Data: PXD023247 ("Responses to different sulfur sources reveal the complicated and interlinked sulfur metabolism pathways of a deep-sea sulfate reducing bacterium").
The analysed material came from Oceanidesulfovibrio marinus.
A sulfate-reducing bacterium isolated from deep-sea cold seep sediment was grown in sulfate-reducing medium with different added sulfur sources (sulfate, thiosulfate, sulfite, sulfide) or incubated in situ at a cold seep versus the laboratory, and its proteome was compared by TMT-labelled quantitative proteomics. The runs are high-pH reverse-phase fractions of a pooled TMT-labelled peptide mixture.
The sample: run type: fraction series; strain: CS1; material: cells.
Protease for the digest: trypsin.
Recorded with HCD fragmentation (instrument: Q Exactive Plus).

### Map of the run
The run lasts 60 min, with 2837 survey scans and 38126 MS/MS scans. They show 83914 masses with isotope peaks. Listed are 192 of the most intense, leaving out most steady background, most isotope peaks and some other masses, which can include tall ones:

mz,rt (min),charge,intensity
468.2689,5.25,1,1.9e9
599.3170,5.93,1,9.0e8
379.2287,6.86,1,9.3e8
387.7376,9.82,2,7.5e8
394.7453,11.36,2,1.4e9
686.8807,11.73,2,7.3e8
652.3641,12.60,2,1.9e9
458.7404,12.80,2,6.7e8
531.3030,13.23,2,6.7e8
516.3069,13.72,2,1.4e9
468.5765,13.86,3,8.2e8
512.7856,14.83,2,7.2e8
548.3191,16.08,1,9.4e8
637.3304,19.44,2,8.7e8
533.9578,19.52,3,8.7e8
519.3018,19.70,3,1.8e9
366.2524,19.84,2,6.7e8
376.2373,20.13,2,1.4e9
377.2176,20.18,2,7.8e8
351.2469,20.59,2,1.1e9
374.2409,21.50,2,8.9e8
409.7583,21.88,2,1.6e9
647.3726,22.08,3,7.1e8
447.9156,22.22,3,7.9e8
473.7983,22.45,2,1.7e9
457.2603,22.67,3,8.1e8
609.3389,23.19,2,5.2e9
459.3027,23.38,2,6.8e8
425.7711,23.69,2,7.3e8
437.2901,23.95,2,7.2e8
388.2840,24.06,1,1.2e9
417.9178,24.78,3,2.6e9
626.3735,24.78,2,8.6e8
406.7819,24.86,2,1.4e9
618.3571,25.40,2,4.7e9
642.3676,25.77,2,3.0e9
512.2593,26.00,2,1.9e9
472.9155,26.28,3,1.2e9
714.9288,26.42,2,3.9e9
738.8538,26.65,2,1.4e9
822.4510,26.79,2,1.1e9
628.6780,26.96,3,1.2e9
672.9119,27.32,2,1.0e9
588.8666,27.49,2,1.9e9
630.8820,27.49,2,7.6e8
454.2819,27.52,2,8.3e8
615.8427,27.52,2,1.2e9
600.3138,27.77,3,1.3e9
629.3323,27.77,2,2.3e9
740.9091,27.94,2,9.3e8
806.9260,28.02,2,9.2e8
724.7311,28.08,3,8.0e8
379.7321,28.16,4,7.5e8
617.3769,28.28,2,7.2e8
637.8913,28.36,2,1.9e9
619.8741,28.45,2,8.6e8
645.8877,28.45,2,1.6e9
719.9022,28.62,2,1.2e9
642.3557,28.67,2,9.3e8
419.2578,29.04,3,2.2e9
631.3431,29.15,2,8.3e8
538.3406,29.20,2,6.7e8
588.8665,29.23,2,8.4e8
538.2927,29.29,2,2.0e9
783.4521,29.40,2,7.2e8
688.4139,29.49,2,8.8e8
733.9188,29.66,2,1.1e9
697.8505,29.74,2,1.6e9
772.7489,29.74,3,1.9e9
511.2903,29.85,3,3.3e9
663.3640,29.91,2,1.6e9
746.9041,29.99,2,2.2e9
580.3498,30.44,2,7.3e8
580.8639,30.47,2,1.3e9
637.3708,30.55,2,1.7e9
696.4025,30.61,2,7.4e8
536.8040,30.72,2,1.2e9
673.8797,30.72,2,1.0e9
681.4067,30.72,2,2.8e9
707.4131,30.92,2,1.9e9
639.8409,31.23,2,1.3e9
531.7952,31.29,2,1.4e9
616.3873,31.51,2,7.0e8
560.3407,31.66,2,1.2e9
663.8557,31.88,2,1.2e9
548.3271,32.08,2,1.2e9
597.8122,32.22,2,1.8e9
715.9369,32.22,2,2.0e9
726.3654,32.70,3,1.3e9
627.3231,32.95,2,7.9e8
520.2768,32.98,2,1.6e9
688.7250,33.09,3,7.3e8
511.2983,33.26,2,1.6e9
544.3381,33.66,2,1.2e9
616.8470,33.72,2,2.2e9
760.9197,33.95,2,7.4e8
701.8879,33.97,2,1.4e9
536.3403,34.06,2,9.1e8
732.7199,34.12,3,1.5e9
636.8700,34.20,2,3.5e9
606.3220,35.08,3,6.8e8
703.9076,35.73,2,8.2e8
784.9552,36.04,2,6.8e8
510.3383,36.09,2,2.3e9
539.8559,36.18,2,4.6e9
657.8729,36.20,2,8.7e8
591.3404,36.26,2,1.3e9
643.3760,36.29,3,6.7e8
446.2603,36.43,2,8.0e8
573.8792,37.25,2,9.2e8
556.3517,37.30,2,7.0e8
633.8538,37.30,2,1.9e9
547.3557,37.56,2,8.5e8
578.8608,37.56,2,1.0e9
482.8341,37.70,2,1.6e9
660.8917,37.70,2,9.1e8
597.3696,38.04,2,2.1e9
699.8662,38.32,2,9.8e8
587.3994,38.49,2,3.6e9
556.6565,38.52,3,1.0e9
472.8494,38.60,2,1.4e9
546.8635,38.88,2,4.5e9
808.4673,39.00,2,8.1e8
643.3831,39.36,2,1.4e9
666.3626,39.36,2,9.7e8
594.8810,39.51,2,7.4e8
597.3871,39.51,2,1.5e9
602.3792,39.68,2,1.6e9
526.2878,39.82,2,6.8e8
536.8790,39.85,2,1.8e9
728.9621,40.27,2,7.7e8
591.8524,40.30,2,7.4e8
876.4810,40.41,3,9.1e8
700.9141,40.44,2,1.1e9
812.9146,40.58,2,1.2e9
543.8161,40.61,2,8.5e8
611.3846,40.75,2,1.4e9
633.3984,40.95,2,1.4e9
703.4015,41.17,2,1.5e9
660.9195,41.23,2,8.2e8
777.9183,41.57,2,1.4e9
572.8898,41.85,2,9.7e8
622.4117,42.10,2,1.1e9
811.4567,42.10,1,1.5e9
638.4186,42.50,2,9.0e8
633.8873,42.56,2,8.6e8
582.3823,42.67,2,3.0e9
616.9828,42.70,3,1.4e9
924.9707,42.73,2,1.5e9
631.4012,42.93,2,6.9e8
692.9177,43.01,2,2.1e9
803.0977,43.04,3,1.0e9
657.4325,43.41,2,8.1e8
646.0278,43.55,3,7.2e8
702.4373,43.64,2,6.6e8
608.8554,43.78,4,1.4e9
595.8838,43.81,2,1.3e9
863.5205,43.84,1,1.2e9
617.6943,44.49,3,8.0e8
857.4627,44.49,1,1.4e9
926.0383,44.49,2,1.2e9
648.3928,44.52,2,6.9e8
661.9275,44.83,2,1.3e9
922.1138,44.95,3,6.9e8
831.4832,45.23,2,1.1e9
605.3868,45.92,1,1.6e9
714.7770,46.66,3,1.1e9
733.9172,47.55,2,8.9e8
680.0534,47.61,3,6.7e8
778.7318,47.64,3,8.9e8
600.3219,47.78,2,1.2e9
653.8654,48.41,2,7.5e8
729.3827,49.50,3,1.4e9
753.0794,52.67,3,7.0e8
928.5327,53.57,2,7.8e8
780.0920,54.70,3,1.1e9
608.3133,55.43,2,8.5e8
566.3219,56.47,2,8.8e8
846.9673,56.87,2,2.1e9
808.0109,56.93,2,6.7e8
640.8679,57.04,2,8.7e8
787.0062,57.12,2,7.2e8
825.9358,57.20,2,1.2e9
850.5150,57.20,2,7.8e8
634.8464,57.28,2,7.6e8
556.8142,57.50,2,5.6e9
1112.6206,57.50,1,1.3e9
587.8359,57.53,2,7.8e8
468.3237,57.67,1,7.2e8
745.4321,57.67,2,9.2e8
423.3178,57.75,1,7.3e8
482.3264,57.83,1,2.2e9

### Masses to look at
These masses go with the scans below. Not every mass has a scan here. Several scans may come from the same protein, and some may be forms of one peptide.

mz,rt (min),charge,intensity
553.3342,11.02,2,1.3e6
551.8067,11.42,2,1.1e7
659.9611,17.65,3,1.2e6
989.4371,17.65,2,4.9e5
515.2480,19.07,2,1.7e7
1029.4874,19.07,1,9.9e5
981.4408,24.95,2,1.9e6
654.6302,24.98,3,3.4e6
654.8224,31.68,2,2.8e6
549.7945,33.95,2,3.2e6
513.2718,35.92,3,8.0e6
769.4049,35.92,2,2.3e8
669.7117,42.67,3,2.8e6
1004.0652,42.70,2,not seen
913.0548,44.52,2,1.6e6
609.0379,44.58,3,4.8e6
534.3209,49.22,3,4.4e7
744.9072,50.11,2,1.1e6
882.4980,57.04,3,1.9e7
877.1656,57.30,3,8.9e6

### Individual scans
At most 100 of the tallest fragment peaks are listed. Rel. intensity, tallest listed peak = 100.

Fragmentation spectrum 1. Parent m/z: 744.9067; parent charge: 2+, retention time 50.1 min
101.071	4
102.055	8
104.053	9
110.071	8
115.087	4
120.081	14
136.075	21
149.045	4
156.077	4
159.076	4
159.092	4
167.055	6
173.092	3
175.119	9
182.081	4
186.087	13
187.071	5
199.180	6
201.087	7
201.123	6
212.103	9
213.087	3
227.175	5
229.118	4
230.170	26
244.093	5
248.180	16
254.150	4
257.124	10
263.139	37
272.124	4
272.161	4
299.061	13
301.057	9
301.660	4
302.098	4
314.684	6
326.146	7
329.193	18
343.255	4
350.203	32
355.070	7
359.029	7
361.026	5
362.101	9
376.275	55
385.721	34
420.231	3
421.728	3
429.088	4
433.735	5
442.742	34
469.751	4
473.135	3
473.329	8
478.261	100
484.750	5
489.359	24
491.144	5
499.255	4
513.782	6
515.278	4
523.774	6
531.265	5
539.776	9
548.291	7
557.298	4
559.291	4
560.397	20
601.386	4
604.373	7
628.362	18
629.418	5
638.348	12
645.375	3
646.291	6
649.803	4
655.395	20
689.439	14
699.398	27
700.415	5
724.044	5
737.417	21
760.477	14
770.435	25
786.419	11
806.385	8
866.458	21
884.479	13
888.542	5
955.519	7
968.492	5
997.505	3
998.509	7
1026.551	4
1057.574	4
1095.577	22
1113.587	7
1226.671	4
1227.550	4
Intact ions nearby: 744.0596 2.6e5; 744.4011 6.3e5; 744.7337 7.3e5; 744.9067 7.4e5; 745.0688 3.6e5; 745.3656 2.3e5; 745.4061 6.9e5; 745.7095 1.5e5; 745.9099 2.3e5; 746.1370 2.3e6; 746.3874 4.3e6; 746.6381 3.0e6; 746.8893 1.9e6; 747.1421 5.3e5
ID: (tmt)-NGNIAANAASLIM
Posterior probability: 0.99
Protein: glutamate synthase (NADPH) (DQK91_01380, A0A6P1ZLD3)
Explained peaks: 104.053 = imm. M, 230.170 = whole tag, 263.139 = y2, 515.278 = b3, 628.362 = b4, 699.398 = b5, 770.435 = b6, 884.479 = b7, 955.519 = b8, 1026.551 = b9, 1095.577 = b10-H2O, 1113.587 = b10, 1226.671 = b11

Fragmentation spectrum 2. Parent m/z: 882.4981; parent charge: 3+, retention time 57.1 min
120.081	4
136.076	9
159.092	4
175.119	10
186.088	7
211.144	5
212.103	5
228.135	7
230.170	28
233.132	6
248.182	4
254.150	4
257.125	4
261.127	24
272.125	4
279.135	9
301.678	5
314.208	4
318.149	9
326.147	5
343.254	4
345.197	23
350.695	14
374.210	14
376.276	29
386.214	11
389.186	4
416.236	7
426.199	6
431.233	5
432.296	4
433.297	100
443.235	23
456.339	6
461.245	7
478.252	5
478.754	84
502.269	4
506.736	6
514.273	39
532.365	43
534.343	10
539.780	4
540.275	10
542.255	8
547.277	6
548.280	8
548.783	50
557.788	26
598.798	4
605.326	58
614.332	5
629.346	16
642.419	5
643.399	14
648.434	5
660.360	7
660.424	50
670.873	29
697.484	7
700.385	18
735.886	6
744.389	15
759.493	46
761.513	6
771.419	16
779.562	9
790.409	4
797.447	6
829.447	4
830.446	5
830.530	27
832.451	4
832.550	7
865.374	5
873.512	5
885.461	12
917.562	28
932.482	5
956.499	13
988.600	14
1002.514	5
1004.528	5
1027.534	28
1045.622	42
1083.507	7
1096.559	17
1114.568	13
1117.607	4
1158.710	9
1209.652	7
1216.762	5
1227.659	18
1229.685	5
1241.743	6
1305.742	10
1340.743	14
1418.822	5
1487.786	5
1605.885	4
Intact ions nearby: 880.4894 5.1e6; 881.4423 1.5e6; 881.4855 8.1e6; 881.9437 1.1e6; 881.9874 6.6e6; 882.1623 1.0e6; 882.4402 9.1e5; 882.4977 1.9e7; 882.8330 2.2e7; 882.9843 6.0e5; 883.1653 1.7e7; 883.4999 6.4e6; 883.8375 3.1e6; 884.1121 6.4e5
ID: (tmt)-N(deam)GNIAANAASLIM(ox)LGASAVQVGK(tmt)
Posterior probability: 0.98
Protein: glutamate synthase (NADPH) (DQK91_01380, A0A6P1ZLD3)
Explained peaks: 186.088 = internal-AN, 228.135 = internal-NI, 230.170 = whole tag, 233.132 = internal-IM(ox)-CO, 257.125 = internal-AAN, 261.127 = internal-IM(ox), 314.208 = internal-SLI, 318.149 = internal-M(ox)LG, 345.197 = b1, 374.210 = internal-LIM(ox), 376.276 = y1, 389.186 = internal-M(ox)LGA, 431.233 = internal-IM(ox)LG, 433.297 = y2, 461.245 = internal-SLIM(ox), 532.365 = y3, 629.346 = b4, 643.399 = y4-NH3, 660.424 = y4, 700.385 = b5, 759.493 = y5, 771.419 = b6, 830.530 = y6, 885.461 = b7, 917.562 = y7, 956.499 = b8, 988.600 = y8, 1027.534 = b9, 1045.622 = y9, 1096.559 = b10-H2O, 1114.568 = b10, 1158.710 = y10, 1209.652 = b11-H2O, 1227.659 = b11, 1241.743 = y11-CH4SO, 1305.742 = y11, 1340.743 = b12, 1418.822 = y12, 1487.786 = b13

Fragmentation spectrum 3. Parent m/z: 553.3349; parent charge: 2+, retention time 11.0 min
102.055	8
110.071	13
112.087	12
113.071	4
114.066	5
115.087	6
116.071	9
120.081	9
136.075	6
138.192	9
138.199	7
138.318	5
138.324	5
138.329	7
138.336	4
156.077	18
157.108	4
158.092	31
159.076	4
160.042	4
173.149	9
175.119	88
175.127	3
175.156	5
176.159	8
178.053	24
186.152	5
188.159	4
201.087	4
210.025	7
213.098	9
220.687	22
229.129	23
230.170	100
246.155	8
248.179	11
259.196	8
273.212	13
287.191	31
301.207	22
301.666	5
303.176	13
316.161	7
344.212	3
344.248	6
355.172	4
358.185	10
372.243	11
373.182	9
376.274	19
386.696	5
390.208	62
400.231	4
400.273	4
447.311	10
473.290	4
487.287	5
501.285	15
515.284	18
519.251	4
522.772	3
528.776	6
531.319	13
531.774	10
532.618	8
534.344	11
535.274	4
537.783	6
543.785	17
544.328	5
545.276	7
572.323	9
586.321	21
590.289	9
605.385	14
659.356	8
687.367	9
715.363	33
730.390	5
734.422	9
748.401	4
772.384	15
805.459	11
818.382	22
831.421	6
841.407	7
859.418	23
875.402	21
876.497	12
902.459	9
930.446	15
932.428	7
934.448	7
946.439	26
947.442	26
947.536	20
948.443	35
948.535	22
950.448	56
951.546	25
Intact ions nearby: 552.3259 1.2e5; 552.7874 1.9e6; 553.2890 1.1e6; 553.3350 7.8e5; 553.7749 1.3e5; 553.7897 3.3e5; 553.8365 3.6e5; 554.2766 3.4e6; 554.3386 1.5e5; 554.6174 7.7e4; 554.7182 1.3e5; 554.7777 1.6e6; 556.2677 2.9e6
ID: (tmt)-AAEASAK(tmt)
Posterior probability: 0.90
Protein: Amphi-Trp domain-containing protein (DQK91_00580, A0A6P1ZMD8)
Explained peaks: 102.055 = imm. E, 230.170 = whole tag, 273.212 = a1, 301.207 = b1, 344.248 = a2, 372.243 = b2, 376.274 = y1, 447.311 = y2, 473.290 = a3, 501.285 = b3, 534.344 = y3, 544.328 = parent-H2O^2+, 572.323 = b4, 605.385 = y4, 659.356 = b5, 730.390 = b6, 734.422 = y5, 805.459 = y6

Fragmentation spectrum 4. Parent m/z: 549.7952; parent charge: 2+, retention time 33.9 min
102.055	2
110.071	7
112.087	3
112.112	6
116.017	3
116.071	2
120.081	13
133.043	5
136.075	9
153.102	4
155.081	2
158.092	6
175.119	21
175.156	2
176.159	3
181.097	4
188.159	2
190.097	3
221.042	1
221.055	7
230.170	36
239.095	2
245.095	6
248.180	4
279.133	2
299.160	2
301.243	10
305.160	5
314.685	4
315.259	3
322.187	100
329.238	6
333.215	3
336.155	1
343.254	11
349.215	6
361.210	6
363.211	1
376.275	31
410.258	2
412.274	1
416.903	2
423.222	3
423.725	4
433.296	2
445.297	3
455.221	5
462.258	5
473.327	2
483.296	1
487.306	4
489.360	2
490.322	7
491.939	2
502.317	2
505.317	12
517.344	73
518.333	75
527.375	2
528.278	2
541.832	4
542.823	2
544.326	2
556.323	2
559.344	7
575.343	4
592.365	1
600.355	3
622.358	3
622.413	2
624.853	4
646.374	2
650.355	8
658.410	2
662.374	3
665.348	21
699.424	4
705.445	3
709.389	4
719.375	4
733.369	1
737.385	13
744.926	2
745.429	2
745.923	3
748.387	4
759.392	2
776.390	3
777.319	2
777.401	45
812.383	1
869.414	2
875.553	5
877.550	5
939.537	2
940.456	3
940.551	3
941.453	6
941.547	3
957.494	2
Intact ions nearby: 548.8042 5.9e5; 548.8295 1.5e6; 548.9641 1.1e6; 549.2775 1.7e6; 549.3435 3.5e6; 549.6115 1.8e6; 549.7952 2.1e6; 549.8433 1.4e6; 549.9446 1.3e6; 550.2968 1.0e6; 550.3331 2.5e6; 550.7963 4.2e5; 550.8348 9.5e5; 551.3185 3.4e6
ID: (tmt)-MTLSDFR
Posterior probability: 0.98
Protein: Cysteine rich repeat-containing protein (DQK91_09250, A0A6P1ZKI6)
Explained peaks: 112.087 = imm. R-NH3, 120.081 = imm. F, 158.092 = y1-NH3, 175.119 = y1, 230.170 = whole tag, 305.160 = y2-NH3, 322.187 = y2, 333.215 = a1, 361.210 = b1, 462.258 = b2, 575.343 = b3, 662.374 = b4, 759.392 = b5-H2O, 777.401 = b5
Probable co-eluting peptide: (tmt)-IFC(cam)SPM(ox)C(cam)EK(tmt) (3+), giving 376.275 = y1, 490.322 = b2, 505.317 = y2, 650.355 = b3, 665.348 = y3, 737.385 = b4, 812.383 = y4

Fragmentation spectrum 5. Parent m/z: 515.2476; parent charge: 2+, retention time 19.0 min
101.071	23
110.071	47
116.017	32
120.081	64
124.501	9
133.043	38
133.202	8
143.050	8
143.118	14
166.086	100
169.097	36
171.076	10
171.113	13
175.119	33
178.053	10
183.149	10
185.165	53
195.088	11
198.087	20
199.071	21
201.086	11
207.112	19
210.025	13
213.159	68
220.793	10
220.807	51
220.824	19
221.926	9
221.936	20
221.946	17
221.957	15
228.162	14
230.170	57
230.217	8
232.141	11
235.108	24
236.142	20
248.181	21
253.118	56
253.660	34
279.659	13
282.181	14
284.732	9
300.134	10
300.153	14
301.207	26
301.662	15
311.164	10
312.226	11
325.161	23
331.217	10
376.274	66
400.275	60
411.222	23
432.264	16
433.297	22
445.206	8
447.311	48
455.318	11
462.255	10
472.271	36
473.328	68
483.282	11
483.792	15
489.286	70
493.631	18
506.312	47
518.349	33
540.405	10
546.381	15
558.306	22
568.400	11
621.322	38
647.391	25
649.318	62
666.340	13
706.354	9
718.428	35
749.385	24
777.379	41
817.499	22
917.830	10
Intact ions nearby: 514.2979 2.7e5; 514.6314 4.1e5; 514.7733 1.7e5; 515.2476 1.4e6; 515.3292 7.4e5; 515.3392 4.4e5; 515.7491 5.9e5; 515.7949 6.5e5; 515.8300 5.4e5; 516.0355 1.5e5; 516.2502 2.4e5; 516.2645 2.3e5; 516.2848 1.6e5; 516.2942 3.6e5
ID: (tmt)-TTGC(cam)QSF
Posterior probability: 0.98
Protein: Cysteine rich repeat-containing protein (DQK91_09250, A0A6P1ZKI6)
Explained peaks: 101.071 = imm. Q, 120.081 = imm. F, 133.043 = imm. C(cam), 166.086 = y1, 230.170 = whole tag, 235.108 = y2-H2O, 253.118 = y2, 331.217 = b1, 432.264 = b2, 489.286 = b3, 621.322 = a4, 649.318 = b4, 749.385 = a5, 777.379 = b5

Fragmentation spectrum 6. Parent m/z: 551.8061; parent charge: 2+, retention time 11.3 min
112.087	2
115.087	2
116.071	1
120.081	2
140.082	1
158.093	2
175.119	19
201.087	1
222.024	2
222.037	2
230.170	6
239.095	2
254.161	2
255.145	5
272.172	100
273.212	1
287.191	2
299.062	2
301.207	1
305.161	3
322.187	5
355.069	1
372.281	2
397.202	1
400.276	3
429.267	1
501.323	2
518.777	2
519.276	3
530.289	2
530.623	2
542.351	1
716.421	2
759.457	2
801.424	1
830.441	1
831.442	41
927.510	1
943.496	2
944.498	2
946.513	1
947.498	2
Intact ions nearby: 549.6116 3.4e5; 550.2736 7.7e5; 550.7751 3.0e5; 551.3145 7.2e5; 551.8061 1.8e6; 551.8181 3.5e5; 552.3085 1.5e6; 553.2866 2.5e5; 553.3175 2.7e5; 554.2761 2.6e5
ID: (tmt)-GITSQDPR
Posterior probability: 0.80
Alternatives: other (prob. 0.20)
Protein: glutamate synthase (NADPH) (DQK91_01380, A0A6P1ZLD3), if the peptide is right
Explained peaks: 112.087 = imm. R-NH3, 158.093 = y1-NH3, 175.119 = y1, 230.170 = whole tag, 254.161 = y2-H2O, 255.145 = y2-NH3, 272.172 = y2, 287.191 = b1, 372.281 = a2, 400.276 = b2, 501.323 = b3, 716.421 = b5, 831.442 = b6

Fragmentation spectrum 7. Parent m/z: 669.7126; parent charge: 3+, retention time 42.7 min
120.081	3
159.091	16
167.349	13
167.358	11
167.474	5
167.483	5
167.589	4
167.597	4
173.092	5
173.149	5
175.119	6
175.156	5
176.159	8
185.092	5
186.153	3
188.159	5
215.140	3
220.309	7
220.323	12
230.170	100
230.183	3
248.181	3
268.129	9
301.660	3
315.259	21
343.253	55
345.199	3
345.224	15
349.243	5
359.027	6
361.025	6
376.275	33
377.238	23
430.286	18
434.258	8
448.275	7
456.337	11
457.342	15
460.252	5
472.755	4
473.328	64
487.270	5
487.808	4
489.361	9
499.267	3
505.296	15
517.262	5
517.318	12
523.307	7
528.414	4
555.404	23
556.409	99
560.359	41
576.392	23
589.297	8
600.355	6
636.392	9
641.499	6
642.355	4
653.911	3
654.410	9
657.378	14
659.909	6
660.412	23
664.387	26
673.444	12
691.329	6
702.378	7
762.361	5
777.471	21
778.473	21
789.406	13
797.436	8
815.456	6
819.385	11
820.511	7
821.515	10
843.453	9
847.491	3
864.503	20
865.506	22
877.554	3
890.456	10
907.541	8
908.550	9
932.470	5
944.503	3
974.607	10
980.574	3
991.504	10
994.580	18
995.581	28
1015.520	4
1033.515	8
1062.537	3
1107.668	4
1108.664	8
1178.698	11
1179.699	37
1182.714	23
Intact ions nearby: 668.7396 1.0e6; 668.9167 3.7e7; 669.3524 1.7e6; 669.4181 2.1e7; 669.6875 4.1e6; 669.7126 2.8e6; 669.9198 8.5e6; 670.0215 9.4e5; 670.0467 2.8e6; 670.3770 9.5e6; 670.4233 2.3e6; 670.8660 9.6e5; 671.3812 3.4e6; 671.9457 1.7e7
ID: (tmt)-MQSN(deam)AGLTPSTLSLK(tmt)
Posterior probability: 0.75
Alternatives: (tmt)-MQ(deam)SNAGLTPSTLSLK(tmt) (prob. 0.10); other (prob. 0.15)
Protein: glutamate synthase (NADPH) (DQK91_01380, A0A6P1ZLD3)
Explained peaks (top candidate): 230.170 = whole tag, 376.275 = y1, 487.808 = y7^2+, 489.361 = y2, 576.392 = y3, 691.329 = b4, 762.361 = b5, 819.385 = b6, 877.554 = y6, 932.470 = b7, 974.607 = y7, 1033.515 = b8

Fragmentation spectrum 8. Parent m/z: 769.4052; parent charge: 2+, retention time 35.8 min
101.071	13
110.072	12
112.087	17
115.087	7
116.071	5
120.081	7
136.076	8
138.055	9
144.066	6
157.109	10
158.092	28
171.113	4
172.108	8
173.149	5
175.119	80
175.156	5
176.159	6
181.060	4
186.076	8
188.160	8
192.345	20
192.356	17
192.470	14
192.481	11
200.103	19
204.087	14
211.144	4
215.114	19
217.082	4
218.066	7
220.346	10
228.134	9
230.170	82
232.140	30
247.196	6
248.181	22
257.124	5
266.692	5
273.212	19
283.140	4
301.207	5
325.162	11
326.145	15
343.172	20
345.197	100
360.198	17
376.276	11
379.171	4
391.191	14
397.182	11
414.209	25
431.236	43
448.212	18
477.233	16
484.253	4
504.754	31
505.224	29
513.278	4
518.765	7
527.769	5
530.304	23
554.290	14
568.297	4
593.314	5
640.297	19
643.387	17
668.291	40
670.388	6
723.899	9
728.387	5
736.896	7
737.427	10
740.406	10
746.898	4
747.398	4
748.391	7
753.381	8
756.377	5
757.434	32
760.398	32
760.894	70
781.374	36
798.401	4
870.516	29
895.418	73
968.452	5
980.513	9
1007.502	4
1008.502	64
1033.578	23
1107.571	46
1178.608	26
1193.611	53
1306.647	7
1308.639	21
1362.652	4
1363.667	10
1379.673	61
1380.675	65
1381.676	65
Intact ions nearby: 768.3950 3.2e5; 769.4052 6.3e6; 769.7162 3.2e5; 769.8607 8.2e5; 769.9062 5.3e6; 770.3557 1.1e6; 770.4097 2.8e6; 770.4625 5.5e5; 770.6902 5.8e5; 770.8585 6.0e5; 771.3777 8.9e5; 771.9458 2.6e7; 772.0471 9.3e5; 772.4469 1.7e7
ID: (tmt)-DC(cam)YLNLVAQGR
Posterior probability: 0.99
Protein: glutamate synthase (NADPH) (DQK91_01380, A0A6P1ZLD3)
Explained peaks: 101.071 = imm. Q, 112.087 = imm. R-NH3, 136.076 = imm. Y, 157.109 = y1-H2O, 158.092 = y1-NH3, 171.113 = internal-VA, 172.108 = internal-AQ-CO, 175.119 = y1, 200.103 = internal-AQ, 215.114 = y2-NH3, 228.134 = internal-LN, 230.170 = whole tag, 232.140 = y2, 257.124 = internal-AQG, 343.172 = y3-NH3, 345.197 = b1, 360.198 = y3, 414.209 = y4-NH3, 431.236 = y4, 477.233 = a2, 505.224 = b2, 513.278 = y5-NH3, 530.304 = y5, 640.297 = a3, 643.387 = y6, 668.291 = b3, 740.406 = y7-NH3, 753.381 = a4, 757.434 = y7, 760.398 = parent-H2O^2+, 760.894 = parent-NH3^2+, 781.374 = b4, 870.516 = y8, 895.418 = b5, 1008.502 = b6, 1033.578 = y9, 1107.571 = b7, 1178.608 = b8, 1193.611 = y10

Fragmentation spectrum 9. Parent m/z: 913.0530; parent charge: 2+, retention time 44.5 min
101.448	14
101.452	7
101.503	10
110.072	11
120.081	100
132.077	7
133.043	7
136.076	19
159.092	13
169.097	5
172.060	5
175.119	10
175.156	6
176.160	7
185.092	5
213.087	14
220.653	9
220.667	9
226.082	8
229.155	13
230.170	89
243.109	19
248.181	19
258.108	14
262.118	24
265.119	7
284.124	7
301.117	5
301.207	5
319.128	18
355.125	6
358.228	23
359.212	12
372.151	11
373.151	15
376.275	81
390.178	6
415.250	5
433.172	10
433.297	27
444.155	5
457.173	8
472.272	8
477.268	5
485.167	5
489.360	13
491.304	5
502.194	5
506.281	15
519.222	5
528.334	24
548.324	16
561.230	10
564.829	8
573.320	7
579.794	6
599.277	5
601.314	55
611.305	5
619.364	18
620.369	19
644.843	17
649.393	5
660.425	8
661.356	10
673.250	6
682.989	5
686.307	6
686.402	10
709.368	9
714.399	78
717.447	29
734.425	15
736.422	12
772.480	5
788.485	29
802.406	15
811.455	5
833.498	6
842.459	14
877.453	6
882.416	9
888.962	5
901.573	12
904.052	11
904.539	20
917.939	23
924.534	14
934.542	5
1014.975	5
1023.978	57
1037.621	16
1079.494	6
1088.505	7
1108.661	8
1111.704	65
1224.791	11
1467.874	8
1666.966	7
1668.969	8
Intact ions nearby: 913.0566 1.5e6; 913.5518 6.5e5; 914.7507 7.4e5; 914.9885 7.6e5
ID: (tmt)-QNELPIIAGGGIGK(tmt)
Posterior probability: 0.99
Protein: glutamate synthase (NADPH) (DQK91_01380, A0A6P1ZLD3)
Explained peaks: 230.170 = whole tag, 243.109 = internal-AGGG, 358.228 = b1, 376.275 = y1, 433.297 = y2, 472.272 = b2, 573.320 = a3, 601.314 = b3, 660.425 = y5, 686.402 = a4, 714.399 = b4, 717.447 = y6, 788.485 = y7, 811.455 = b5, 901.573 = y8, 904.052 = parent-H2O^2+, 904.539 = parent-NH3^2+, 924.534 = b6, 1037.621 = b7, 1108.661 = b8, 1111.704 = y10, 1224.791 = y11, 1467.874 = y13

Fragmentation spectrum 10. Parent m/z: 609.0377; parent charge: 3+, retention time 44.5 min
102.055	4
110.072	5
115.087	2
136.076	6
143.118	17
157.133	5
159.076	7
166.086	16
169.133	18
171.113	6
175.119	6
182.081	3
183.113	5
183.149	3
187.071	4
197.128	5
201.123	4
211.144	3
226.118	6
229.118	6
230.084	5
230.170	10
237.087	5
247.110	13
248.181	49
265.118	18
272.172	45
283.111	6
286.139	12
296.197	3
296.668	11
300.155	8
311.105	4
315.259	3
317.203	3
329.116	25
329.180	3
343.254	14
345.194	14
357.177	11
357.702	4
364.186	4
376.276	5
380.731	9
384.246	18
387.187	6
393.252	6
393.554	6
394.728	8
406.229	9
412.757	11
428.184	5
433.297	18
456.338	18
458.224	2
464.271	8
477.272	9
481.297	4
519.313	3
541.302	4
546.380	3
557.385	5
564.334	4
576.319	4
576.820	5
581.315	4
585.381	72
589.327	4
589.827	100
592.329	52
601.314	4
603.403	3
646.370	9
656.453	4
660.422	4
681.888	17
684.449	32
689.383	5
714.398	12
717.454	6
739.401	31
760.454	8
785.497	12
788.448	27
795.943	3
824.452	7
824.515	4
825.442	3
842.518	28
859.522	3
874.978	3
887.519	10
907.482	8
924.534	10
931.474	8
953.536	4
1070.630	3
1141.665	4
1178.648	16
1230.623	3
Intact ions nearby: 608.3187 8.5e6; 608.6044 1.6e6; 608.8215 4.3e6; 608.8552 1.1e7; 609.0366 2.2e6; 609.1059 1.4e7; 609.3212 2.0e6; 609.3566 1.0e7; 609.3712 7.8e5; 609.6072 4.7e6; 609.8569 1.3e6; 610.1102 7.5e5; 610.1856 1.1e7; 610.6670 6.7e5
The same neutral mass as scan 9, at another charge and at about the same time. Recurring here: scan 9's b3, b4, b6, y1, y2 and y5.
ID: (tmt)-QNELPIIAGGGIGK(tmt)
Posterior probability: 0.90
Protein: glutamate synthase (NADPH) (DQK91_01380, A0A6P1ZLD3)
Explained peaks: 102.055 = imm. E, 230.170 = whole tag, 376.276 = y1, 433.297 = y2, 546.380 = y3, 601.314 = b3, 603.403 = y4, 660.422 = y5, 714.398 = b4, 924.534 = b6

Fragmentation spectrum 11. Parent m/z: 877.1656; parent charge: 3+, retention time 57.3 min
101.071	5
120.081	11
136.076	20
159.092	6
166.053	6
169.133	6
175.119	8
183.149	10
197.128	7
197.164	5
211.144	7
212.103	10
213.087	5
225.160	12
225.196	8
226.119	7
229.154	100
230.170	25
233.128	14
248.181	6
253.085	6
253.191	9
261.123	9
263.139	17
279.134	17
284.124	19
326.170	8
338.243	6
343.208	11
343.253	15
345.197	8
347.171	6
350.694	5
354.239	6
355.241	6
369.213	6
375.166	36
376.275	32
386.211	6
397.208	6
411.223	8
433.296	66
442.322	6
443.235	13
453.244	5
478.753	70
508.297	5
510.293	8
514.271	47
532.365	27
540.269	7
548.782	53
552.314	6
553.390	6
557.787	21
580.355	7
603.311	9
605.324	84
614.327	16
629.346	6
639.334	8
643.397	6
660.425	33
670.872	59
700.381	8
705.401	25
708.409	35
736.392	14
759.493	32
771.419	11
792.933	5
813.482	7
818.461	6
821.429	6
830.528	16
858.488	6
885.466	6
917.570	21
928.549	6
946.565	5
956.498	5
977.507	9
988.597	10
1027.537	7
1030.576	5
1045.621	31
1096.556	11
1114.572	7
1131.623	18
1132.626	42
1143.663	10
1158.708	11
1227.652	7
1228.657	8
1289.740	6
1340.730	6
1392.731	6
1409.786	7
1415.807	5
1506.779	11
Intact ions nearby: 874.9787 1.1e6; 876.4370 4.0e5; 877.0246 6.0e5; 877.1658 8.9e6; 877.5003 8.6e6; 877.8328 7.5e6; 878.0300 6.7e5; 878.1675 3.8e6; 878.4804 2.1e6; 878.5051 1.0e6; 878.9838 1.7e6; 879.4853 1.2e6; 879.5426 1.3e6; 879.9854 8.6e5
Relative to scan 2, this peptide measures about 16.00 Da lighter. Recurring here: scan 2's y3, y4, y5, y6, y7, y8, y9 and y10. Shifted by that mass: that scan's y11 to 1289.740.
ID: (tmt)-N(deam)GNIAANAASLIMLGASAVQVGK(tmt)
Posterior probability: 0.98
Protein: glutamate synthase (NADPH) (DQK91_01380, A0A6P1ZLD3)
Explained peaks: 101.071 = imm. Q, 230.170 = whole tag, 345.197 = b1, 376.275 = y1, 433.296 = y2, 532.365 = y3, 629.346 = b4, 643.397 = y4-NH3, 660.425 = y4, 700.381 = b5, 759.493 = y5, 771.419 = b6, 830.528 = y6, 885.466 = b7, 917.570 = y7, 956.498 = b8, 988.597 = y8, 1027.537 = b9, 1045.621 = y9, 1096.556 = b10-H2O, 1114.572 = b10, 1158.708 = y10, 1227.652 = b11, 1228.657 = b11 M+1, 1289.740 = y11, 1340.730 = b12

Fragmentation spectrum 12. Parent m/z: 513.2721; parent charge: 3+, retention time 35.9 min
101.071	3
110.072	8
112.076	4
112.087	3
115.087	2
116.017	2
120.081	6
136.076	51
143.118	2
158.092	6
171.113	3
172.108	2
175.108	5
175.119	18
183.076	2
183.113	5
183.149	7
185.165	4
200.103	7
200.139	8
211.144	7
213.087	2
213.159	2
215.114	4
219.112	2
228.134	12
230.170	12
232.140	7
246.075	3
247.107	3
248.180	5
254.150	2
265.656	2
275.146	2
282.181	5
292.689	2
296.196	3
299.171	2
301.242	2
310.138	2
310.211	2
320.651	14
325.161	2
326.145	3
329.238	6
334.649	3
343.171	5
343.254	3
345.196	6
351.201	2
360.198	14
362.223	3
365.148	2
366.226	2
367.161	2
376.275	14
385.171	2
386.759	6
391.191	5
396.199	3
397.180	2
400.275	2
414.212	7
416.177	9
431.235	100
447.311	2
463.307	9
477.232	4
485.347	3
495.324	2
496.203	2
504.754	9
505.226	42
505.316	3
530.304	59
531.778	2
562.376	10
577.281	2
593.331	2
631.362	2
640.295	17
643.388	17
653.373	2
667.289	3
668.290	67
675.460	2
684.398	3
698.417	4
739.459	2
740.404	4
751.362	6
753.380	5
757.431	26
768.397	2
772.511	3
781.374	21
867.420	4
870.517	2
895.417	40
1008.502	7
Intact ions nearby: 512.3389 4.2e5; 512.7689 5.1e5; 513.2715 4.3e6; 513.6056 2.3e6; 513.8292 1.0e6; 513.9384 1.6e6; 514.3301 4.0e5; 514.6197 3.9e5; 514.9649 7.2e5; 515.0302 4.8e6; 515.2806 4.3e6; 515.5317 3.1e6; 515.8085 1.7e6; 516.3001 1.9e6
Same neutral mass as scan 8, at another charge and at about the same time. Shared peaks include scan 8's y1, y2, y3, y4, y5, y6, y7 and y8.
ID: (tmt)-DC(cam)YLNLVAQGR
Posterior probability: 0.99
Protein: glutamate synthase (NADPH) (DQK91_01380, A0A6P1ZLD3)
Explained peaks: 101.071 = imm. Q, 112.087 = imm. R-NH3, 136.076 = imm. Y, 143.118 = internal-VA-CO, 158.092 = y1-NH3, 171.113 = internal-VA, 172.108 = internal-AQ-CO, 175.119 = y1, 185.165 = internal-LV-CO, 200.103 = internal-AQ, 200.139 = internal-LN-CO, 213.159 = internal-LV, 215.114 = y2-NH3, 228.134 = internal-LN, 230.170 = whole tag, 232.140 = y2, 265.656 = y5^2+, 299.171 = internal-VAQ, 343.171 = y3-NH3, 345.196 = b1, 360.198 = y3, 414.212 = y4-NH3, 431.235 = y4, 477.232 = a2, 505.226 = b2, 530.304 = y5, 640.295 = a3, 643.388 = y6, 668.290 = b3, 740.404 = y7-NH3, 753.380 = a4, 757.431 = y7, 781.374 = b4, 867.420 = a5, 870.517 = y8, 895.417 = b5, 1008.502 = b6

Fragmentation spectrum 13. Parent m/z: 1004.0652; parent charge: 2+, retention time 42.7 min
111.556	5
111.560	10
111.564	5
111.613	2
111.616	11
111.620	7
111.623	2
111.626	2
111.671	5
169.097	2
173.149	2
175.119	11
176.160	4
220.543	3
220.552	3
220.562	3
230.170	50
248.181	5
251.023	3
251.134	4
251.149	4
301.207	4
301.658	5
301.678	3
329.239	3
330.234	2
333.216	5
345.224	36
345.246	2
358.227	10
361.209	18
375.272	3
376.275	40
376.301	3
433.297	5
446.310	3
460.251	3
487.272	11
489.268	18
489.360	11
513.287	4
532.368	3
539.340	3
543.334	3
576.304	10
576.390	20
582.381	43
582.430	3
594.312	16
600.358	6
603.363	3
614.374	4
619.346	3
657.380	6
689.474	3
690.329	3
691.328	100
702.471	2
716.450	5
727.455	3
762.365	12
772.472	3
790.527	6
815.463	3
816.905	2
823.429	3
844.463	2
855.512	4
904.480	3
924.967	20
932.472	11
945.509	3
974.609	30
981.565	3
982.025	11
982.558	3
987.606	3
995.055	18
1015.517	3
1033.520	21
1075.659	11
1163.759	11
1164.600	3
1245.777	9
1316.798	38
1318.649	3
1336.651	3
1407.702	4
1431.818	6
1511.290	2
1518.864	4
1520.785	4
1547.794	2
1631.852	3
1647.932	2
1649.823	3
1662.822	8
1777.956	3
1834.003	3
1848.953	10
ID: (tmt)-MQSN(deam)AGLTPSTLSLK(tmt)
Posterior probability: 0.99
Protein: glutamate synthase (NADPH) (DQK91_01380, A0A6P1ZLD3)
Explained peaks: 230.170 = whole tag, 333.216 = a1, 361.209 = b1, 376.275 = y1, 489.268 = b2, 489.360 = y2, 576.304 = b3, 576.390 = y3, 614.374 = y10-H2O^2+, 689.474 = y4, 691.328 = b4, 762.365 = b5, 790.527 = y5, 904.480 = a7, 932.472 = b7, 974.609 = y7, 995.055 = parent-H2O^2+, 1015.517 = b8-H2O, 1033.520 = b8, 1075.659 = y8, 1316.798 = y11, 1318.649 = b11, 1431.818 = y12, 1518.864 = y13, 1631.852 = b14

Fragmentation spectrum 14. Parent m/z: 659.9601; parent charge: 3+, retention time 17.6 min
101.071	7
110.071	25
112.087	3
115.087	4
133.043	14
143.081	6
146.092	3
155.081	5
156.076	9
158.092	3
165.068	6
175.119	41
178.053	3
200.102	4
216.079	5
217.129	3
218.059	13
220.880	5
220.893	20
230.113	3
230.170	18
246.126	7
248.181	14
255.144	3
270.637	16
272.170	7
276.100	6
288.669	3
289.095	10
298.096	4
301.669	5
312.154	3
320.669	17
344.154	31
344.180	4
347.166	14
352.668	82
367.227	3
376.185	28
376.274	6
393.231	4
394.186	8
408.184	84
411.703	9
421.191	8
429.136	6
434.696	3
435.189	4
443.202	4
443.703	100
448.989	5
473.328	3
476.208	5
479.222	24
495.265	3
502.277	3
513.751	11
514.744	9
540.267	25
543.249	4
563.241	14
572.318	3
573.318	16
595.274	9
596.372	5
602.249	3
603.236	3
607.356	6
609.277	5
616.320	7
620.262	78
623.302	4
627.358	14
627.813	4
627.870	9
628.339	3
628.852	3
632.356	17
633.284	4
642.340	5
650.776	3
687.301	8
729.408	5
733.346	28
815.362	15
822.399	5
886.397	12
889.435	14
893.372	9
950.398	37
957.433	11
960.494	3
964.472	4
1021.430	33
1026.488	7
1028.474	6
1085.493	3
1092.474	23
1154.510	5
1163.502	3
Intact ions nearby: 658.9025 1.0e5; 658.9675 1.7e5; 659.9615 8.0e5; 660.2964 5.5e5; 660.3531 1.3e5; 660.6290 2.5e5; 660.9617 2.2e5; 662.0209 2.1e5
ID: (tmt)-YM(ox)M(ox)QAAAGC(cam)IGSEGDR
Posterior probability: 0.99
Protein: glutamate synthase (NADPH) (DQK91_01380, A0A6P1ZLD3)
Explained peaks: 101.071 = imm. Q, 112.087 = imm. R-NH3, 133.043 = imm. C(cam), 158.092 = y1-NH3, 175.119 = y1, 200.102 = internal-AAG, 230.170 = whole tag, 289.095 = internal-AGC(cam), 347.166 = y3, 393.231 = b1, 476.208 = y4, 540.267 = b2, 563.241 = y5, 602.249 = y6-H2O, 603.236 = y6-NH3, 620.262 = y6, 623.302 = b3-CH4SO, 687.301 = b3, 733.346 = y7, 815.362 = b4, 822.399 = b5-CH4SO, 886.397 = b5, 893.372 = y8, 950.398 = y9, 957.433 = b6, 964.472 = b7-CH4SO, 1021.430 = y10, 1028.474 = b7, 1085.493 = b8, 1092.474 = y11, 1163.502 = y12

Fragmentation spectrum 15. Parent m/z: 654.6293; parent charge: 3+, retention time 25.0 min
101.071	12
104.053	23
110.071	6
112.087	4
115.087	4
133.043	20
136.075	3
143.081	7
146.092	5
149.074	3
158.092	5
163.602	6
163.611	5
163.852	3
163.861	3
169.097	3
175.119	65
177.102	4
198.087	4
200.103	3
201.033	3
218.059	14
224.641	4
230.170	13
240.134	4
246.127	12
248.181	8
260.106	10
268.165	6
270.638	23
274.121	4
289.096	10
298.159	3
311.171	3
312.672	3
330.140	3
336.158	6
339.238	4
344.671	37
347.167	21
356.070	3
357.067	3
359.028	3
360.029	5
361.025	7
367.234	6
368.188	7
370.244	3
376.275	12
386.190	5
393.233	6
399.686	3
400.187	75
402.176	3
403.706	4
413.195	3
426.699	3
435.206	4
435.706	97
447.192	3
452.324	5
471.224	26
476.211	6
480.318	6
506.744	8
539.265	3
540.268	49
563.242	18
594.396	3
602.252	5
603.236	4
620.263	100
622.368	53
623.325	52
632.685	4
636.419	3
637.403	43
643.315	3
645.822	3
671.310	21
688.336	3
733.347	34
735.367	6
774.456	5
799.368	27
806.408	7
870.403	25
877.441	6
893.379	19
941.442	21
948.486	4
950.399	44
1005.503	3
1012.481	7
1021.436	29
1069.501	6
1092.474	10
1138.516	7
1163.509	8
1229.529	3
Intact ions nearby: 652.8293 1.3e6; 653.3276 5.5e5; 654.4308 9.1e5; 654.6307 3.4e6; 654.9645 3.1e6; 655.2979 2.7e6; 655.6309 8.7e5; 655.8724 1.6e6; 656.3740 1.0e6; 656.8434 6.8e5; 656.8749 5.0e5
Relative to scan 14, the neutral mass is about 15.99 Da lighter. Recurring here: that scan's y5, y6, y7, y8, y9, y10, y11 and y12. Shifted by that mass: scan 14's b3 to 671.310, b4 to 799.368, b5 to 870.403, b6 to 941.442, b7 to 1012.481.
ID: (tmt)-YM(ox)MQAAAGC(cam)IGSEGDR
Posterior probability: 0.99
Protein: glutamate synthase (NADPH) (DQK91_01380, A0A6P1ZLD3)
Explained peaks: 101.071 = imm. Q, 104.053 = imm. M, 112.087 = imm. R-NH3, 115.087 = internal-AA-CO, 133.043 = imm. C(cam), 136.075 = imm. Y, 143.081 = internal-AA, 158.092 = y1-NH3, 175.119 = y1, 200.103 = internal-QA, 218.059 = internal-GC(cam), 230.170 = whole tag, 246.127 = internal-C(cam)I-CO, 260.106 = internal-MQ, 274.121 = internal-C(cam)I, 289.096 = internal-AGC(cam), 330.140 = y3-NH3, 347.167 = y3, 393.233 = b1, 447.192 = y8^2+, 476.211 = y4, 540.268 = b2, 563.242 = y5, 602.252 = y6-H2O, 603.236 = y6-NH3, 620.263 = y6, 643.315 = a3, 671.310 = b3, 733.347 = y7, 735.367 = b4-CH4SO, 799.368 = b4, 806.408 = b5-CH4SO, 870.403 = b5, 877.441 = b6-CH4SO, 893.379 = y8, 941.442 = b6, 948.486 = b7-CH4SO, 950.399 = y9, 1005.503 = b8-CH4SO, 1012.481 = b7, 1021.436 = y10, 1069.501 = b8, 1092.474 = y11, 1163.509 = y12, 1229.529 = b9

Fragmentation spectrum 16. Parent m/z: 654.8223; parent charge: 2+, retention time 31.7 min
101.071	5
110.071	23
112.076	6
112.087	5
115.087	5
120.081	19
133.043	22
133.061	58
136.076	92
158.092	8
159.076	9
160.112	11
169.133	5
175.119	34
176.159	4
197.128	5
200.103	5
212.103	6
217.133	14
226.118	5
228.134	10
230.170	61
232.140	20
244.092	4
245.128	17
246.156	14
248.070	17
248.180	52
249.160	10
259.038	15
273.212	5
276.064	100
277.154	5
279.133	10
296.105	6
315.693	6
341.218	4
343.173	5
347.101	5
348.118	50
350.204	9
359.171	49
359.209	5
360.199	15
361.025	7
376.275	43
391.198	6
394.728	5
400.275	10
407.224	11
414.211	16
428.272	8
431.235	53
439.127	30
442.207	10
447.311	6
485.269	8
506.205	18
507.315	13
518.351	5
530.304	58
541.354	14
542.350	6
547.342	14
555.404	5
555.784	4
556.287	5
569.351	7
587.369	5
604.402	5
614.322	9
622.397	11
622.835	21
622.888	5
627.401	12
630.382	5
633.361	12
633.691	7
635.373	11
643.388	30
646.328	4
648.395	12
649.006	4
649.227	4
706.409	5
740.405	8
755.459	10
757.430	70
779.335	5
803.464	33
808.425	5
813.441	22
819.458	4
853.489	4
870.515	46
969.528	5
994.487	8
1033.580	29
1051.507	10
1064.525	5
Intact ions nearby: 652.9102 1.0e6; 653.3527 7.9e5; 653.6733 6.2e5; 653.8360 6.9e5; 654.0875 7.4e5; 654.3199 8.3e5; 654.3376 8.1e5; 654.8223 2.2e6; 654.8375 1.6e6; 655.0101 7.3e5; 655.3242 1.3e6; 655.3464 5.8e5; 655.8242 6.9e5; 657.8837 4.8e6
Compared with scan 12, this peptide measures about 229.16 Da lighter. Shared peaks include scan 12's y1, y2, y3, y4, y5, y6, y7 and y8. Moved by the same mass: scan 12's b2 to 276.064, b3 to 439.127, b6 to 779.335.
ID: DC(cam)YLNLVAQGR
Posterior probability: 0.99
Protein: glutamate synthase (NADPH) (DQK91_01380, A0A6P1ZLD3)
Explained peaks: 101.071 = imm. Q, 112.087 = imm. R-NH3, 133.043 = imm. C(cam), 136.076 = imm. Y, 158.092 = y1-NH3, 175.119 = y1, 232.140 = y2, 248.070 = a2, 276.064 = b2, 341.218 = internal-LNL, 343.173 = y3-NH3, 360.199 = y3, 391.198 = internal-YLN, 414.211 = y4-NH3, 431.235 = y4, 439.127 = b3, 530.304 = y5, 643.388 = y6, 649.227 = b5-NH3, 740.405 = y7-NH3, 757.430 = y7, 779.335 = b6, 853.489 = y8-NH3, 870.515 = y8, 1033.580 = y9

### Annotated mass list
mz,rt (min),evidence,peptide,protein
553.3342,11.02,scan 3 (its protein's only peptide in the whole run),(tmt)-AAEASAK(tmt),Amphi-Trp domain-containing protein (A0A6P1ZMD8) (rests on one peptide)
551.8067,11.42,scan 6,(tmt)-GITSQDPR (uncertain),"glutamate synthase (NADPH) (A0A6P1ZLD3), if the peptide is right"
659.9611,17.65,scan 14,(tmt)-YM(ox)M(ox)QAAAGC(cam)IGSEGDR,glutamate synthase (NADPH) (A0A6P1ZLD3)
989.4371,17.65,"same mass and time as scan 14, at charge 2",(tmt)-YM(ox)M(ox)QAAAGC(cam)IGSEGDR,glutamate synthase (NADPH) (A0A6P1ZLD3)
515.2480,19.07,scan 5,(tmt)-TTGC(cam)QSF,Cysteine rich repeat-containing protein (A0A6P1ZKI6)
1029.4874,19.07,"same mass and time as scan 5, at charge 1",(tmt)-TTGC(cam)QSF,Cysteine rich repeat-containing protein (A0A6P1ZKI6)
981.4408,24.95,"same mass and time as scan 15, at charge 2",(tmt)-YM(ox)MQAAAGC(cam)IGSEGDR,glutamate synthase (NADPH) (A0A6P1ZLD3)
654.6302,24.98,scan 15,(tmt)-YM(ox)MQAAAGC(cam)IGSEGDR,glutamate synthase (NADPH) (A0A6P1ZLD3)
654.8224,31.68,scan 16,DC(cam)YLNLVAQGR,glutamate synthase (NADPH) (A0A6P1ZLD3)
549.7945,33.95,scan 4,(tmt)-MTLSDFR,Cysteine rich repeat-containing protein (A0A6P1ZKI6)
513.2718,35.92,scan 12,(tmt)-DC(cam)YLNLVAQGR,glutamate synthase (NADPH) (A0A6P1ZLD3)
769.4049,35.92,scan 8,(tmt)-DC(cam)YLNLVAQGR,glutamate synthase (NADPH) (A0A6P1ZLD3)
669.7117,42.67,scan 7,(tmt)-MQSN(deam)AGLTPSTLSLK(tmt) (site uncertain),glutamate synthase (NADPH) (A0A6P1ZLD3)
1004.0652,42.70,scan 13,(tmt)-MQSN(deam)AGLTPSTLSLK(tmt),glutamate synthase (NADPH) (A0A6P1ZLD3)
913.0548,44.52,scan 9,(tmt)-QNELPIIAGGGIGK(tmt),glutamate synthase (NADPH) (A0A6P1ZLD3)
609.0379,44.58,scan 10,(tmt)-QNELPIIAGGGIGK(tmt),glutamate synthase (NADPH) (A0A6P1ZLD3)
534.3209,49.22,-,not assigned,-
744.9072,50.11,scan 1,(tmt)-NGNIAANAASLIM,glutamate synthase (NADPH) (A0A6P1ZLD3)
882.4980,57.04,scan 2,(tmt)-N(deam)GNIAANAASLIM(ox)LGASAVQVGK(tmt),glutamate synthase (NADPH) (A0A6P1ZLD3)
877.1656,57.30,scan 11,(tmt)-N(deam)GNIAANAASLIMLGASAVQVGK(tmt),glutamate synthase (NADPH) (A0A6P1ZLD3)

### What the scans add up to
- Scans 1, 2, 7, 8, 9, 10, 11, 12, 13, 14, 15 and 16: 6 peptides of glutamate synthase (NADPH) (DQK91_01380, A0A6P1ZLD3). These scans cover residues 1-15 and 400-463 of its 545 residues. Scan 6 may belong here too.
- Scans 4 and 5: 2 peptides of Cysteine rich repeat-containing protein (DQK91_09250, A0A6P1ZKI6). These scans cover residues 23-29 and 91-97 of its 114 residues.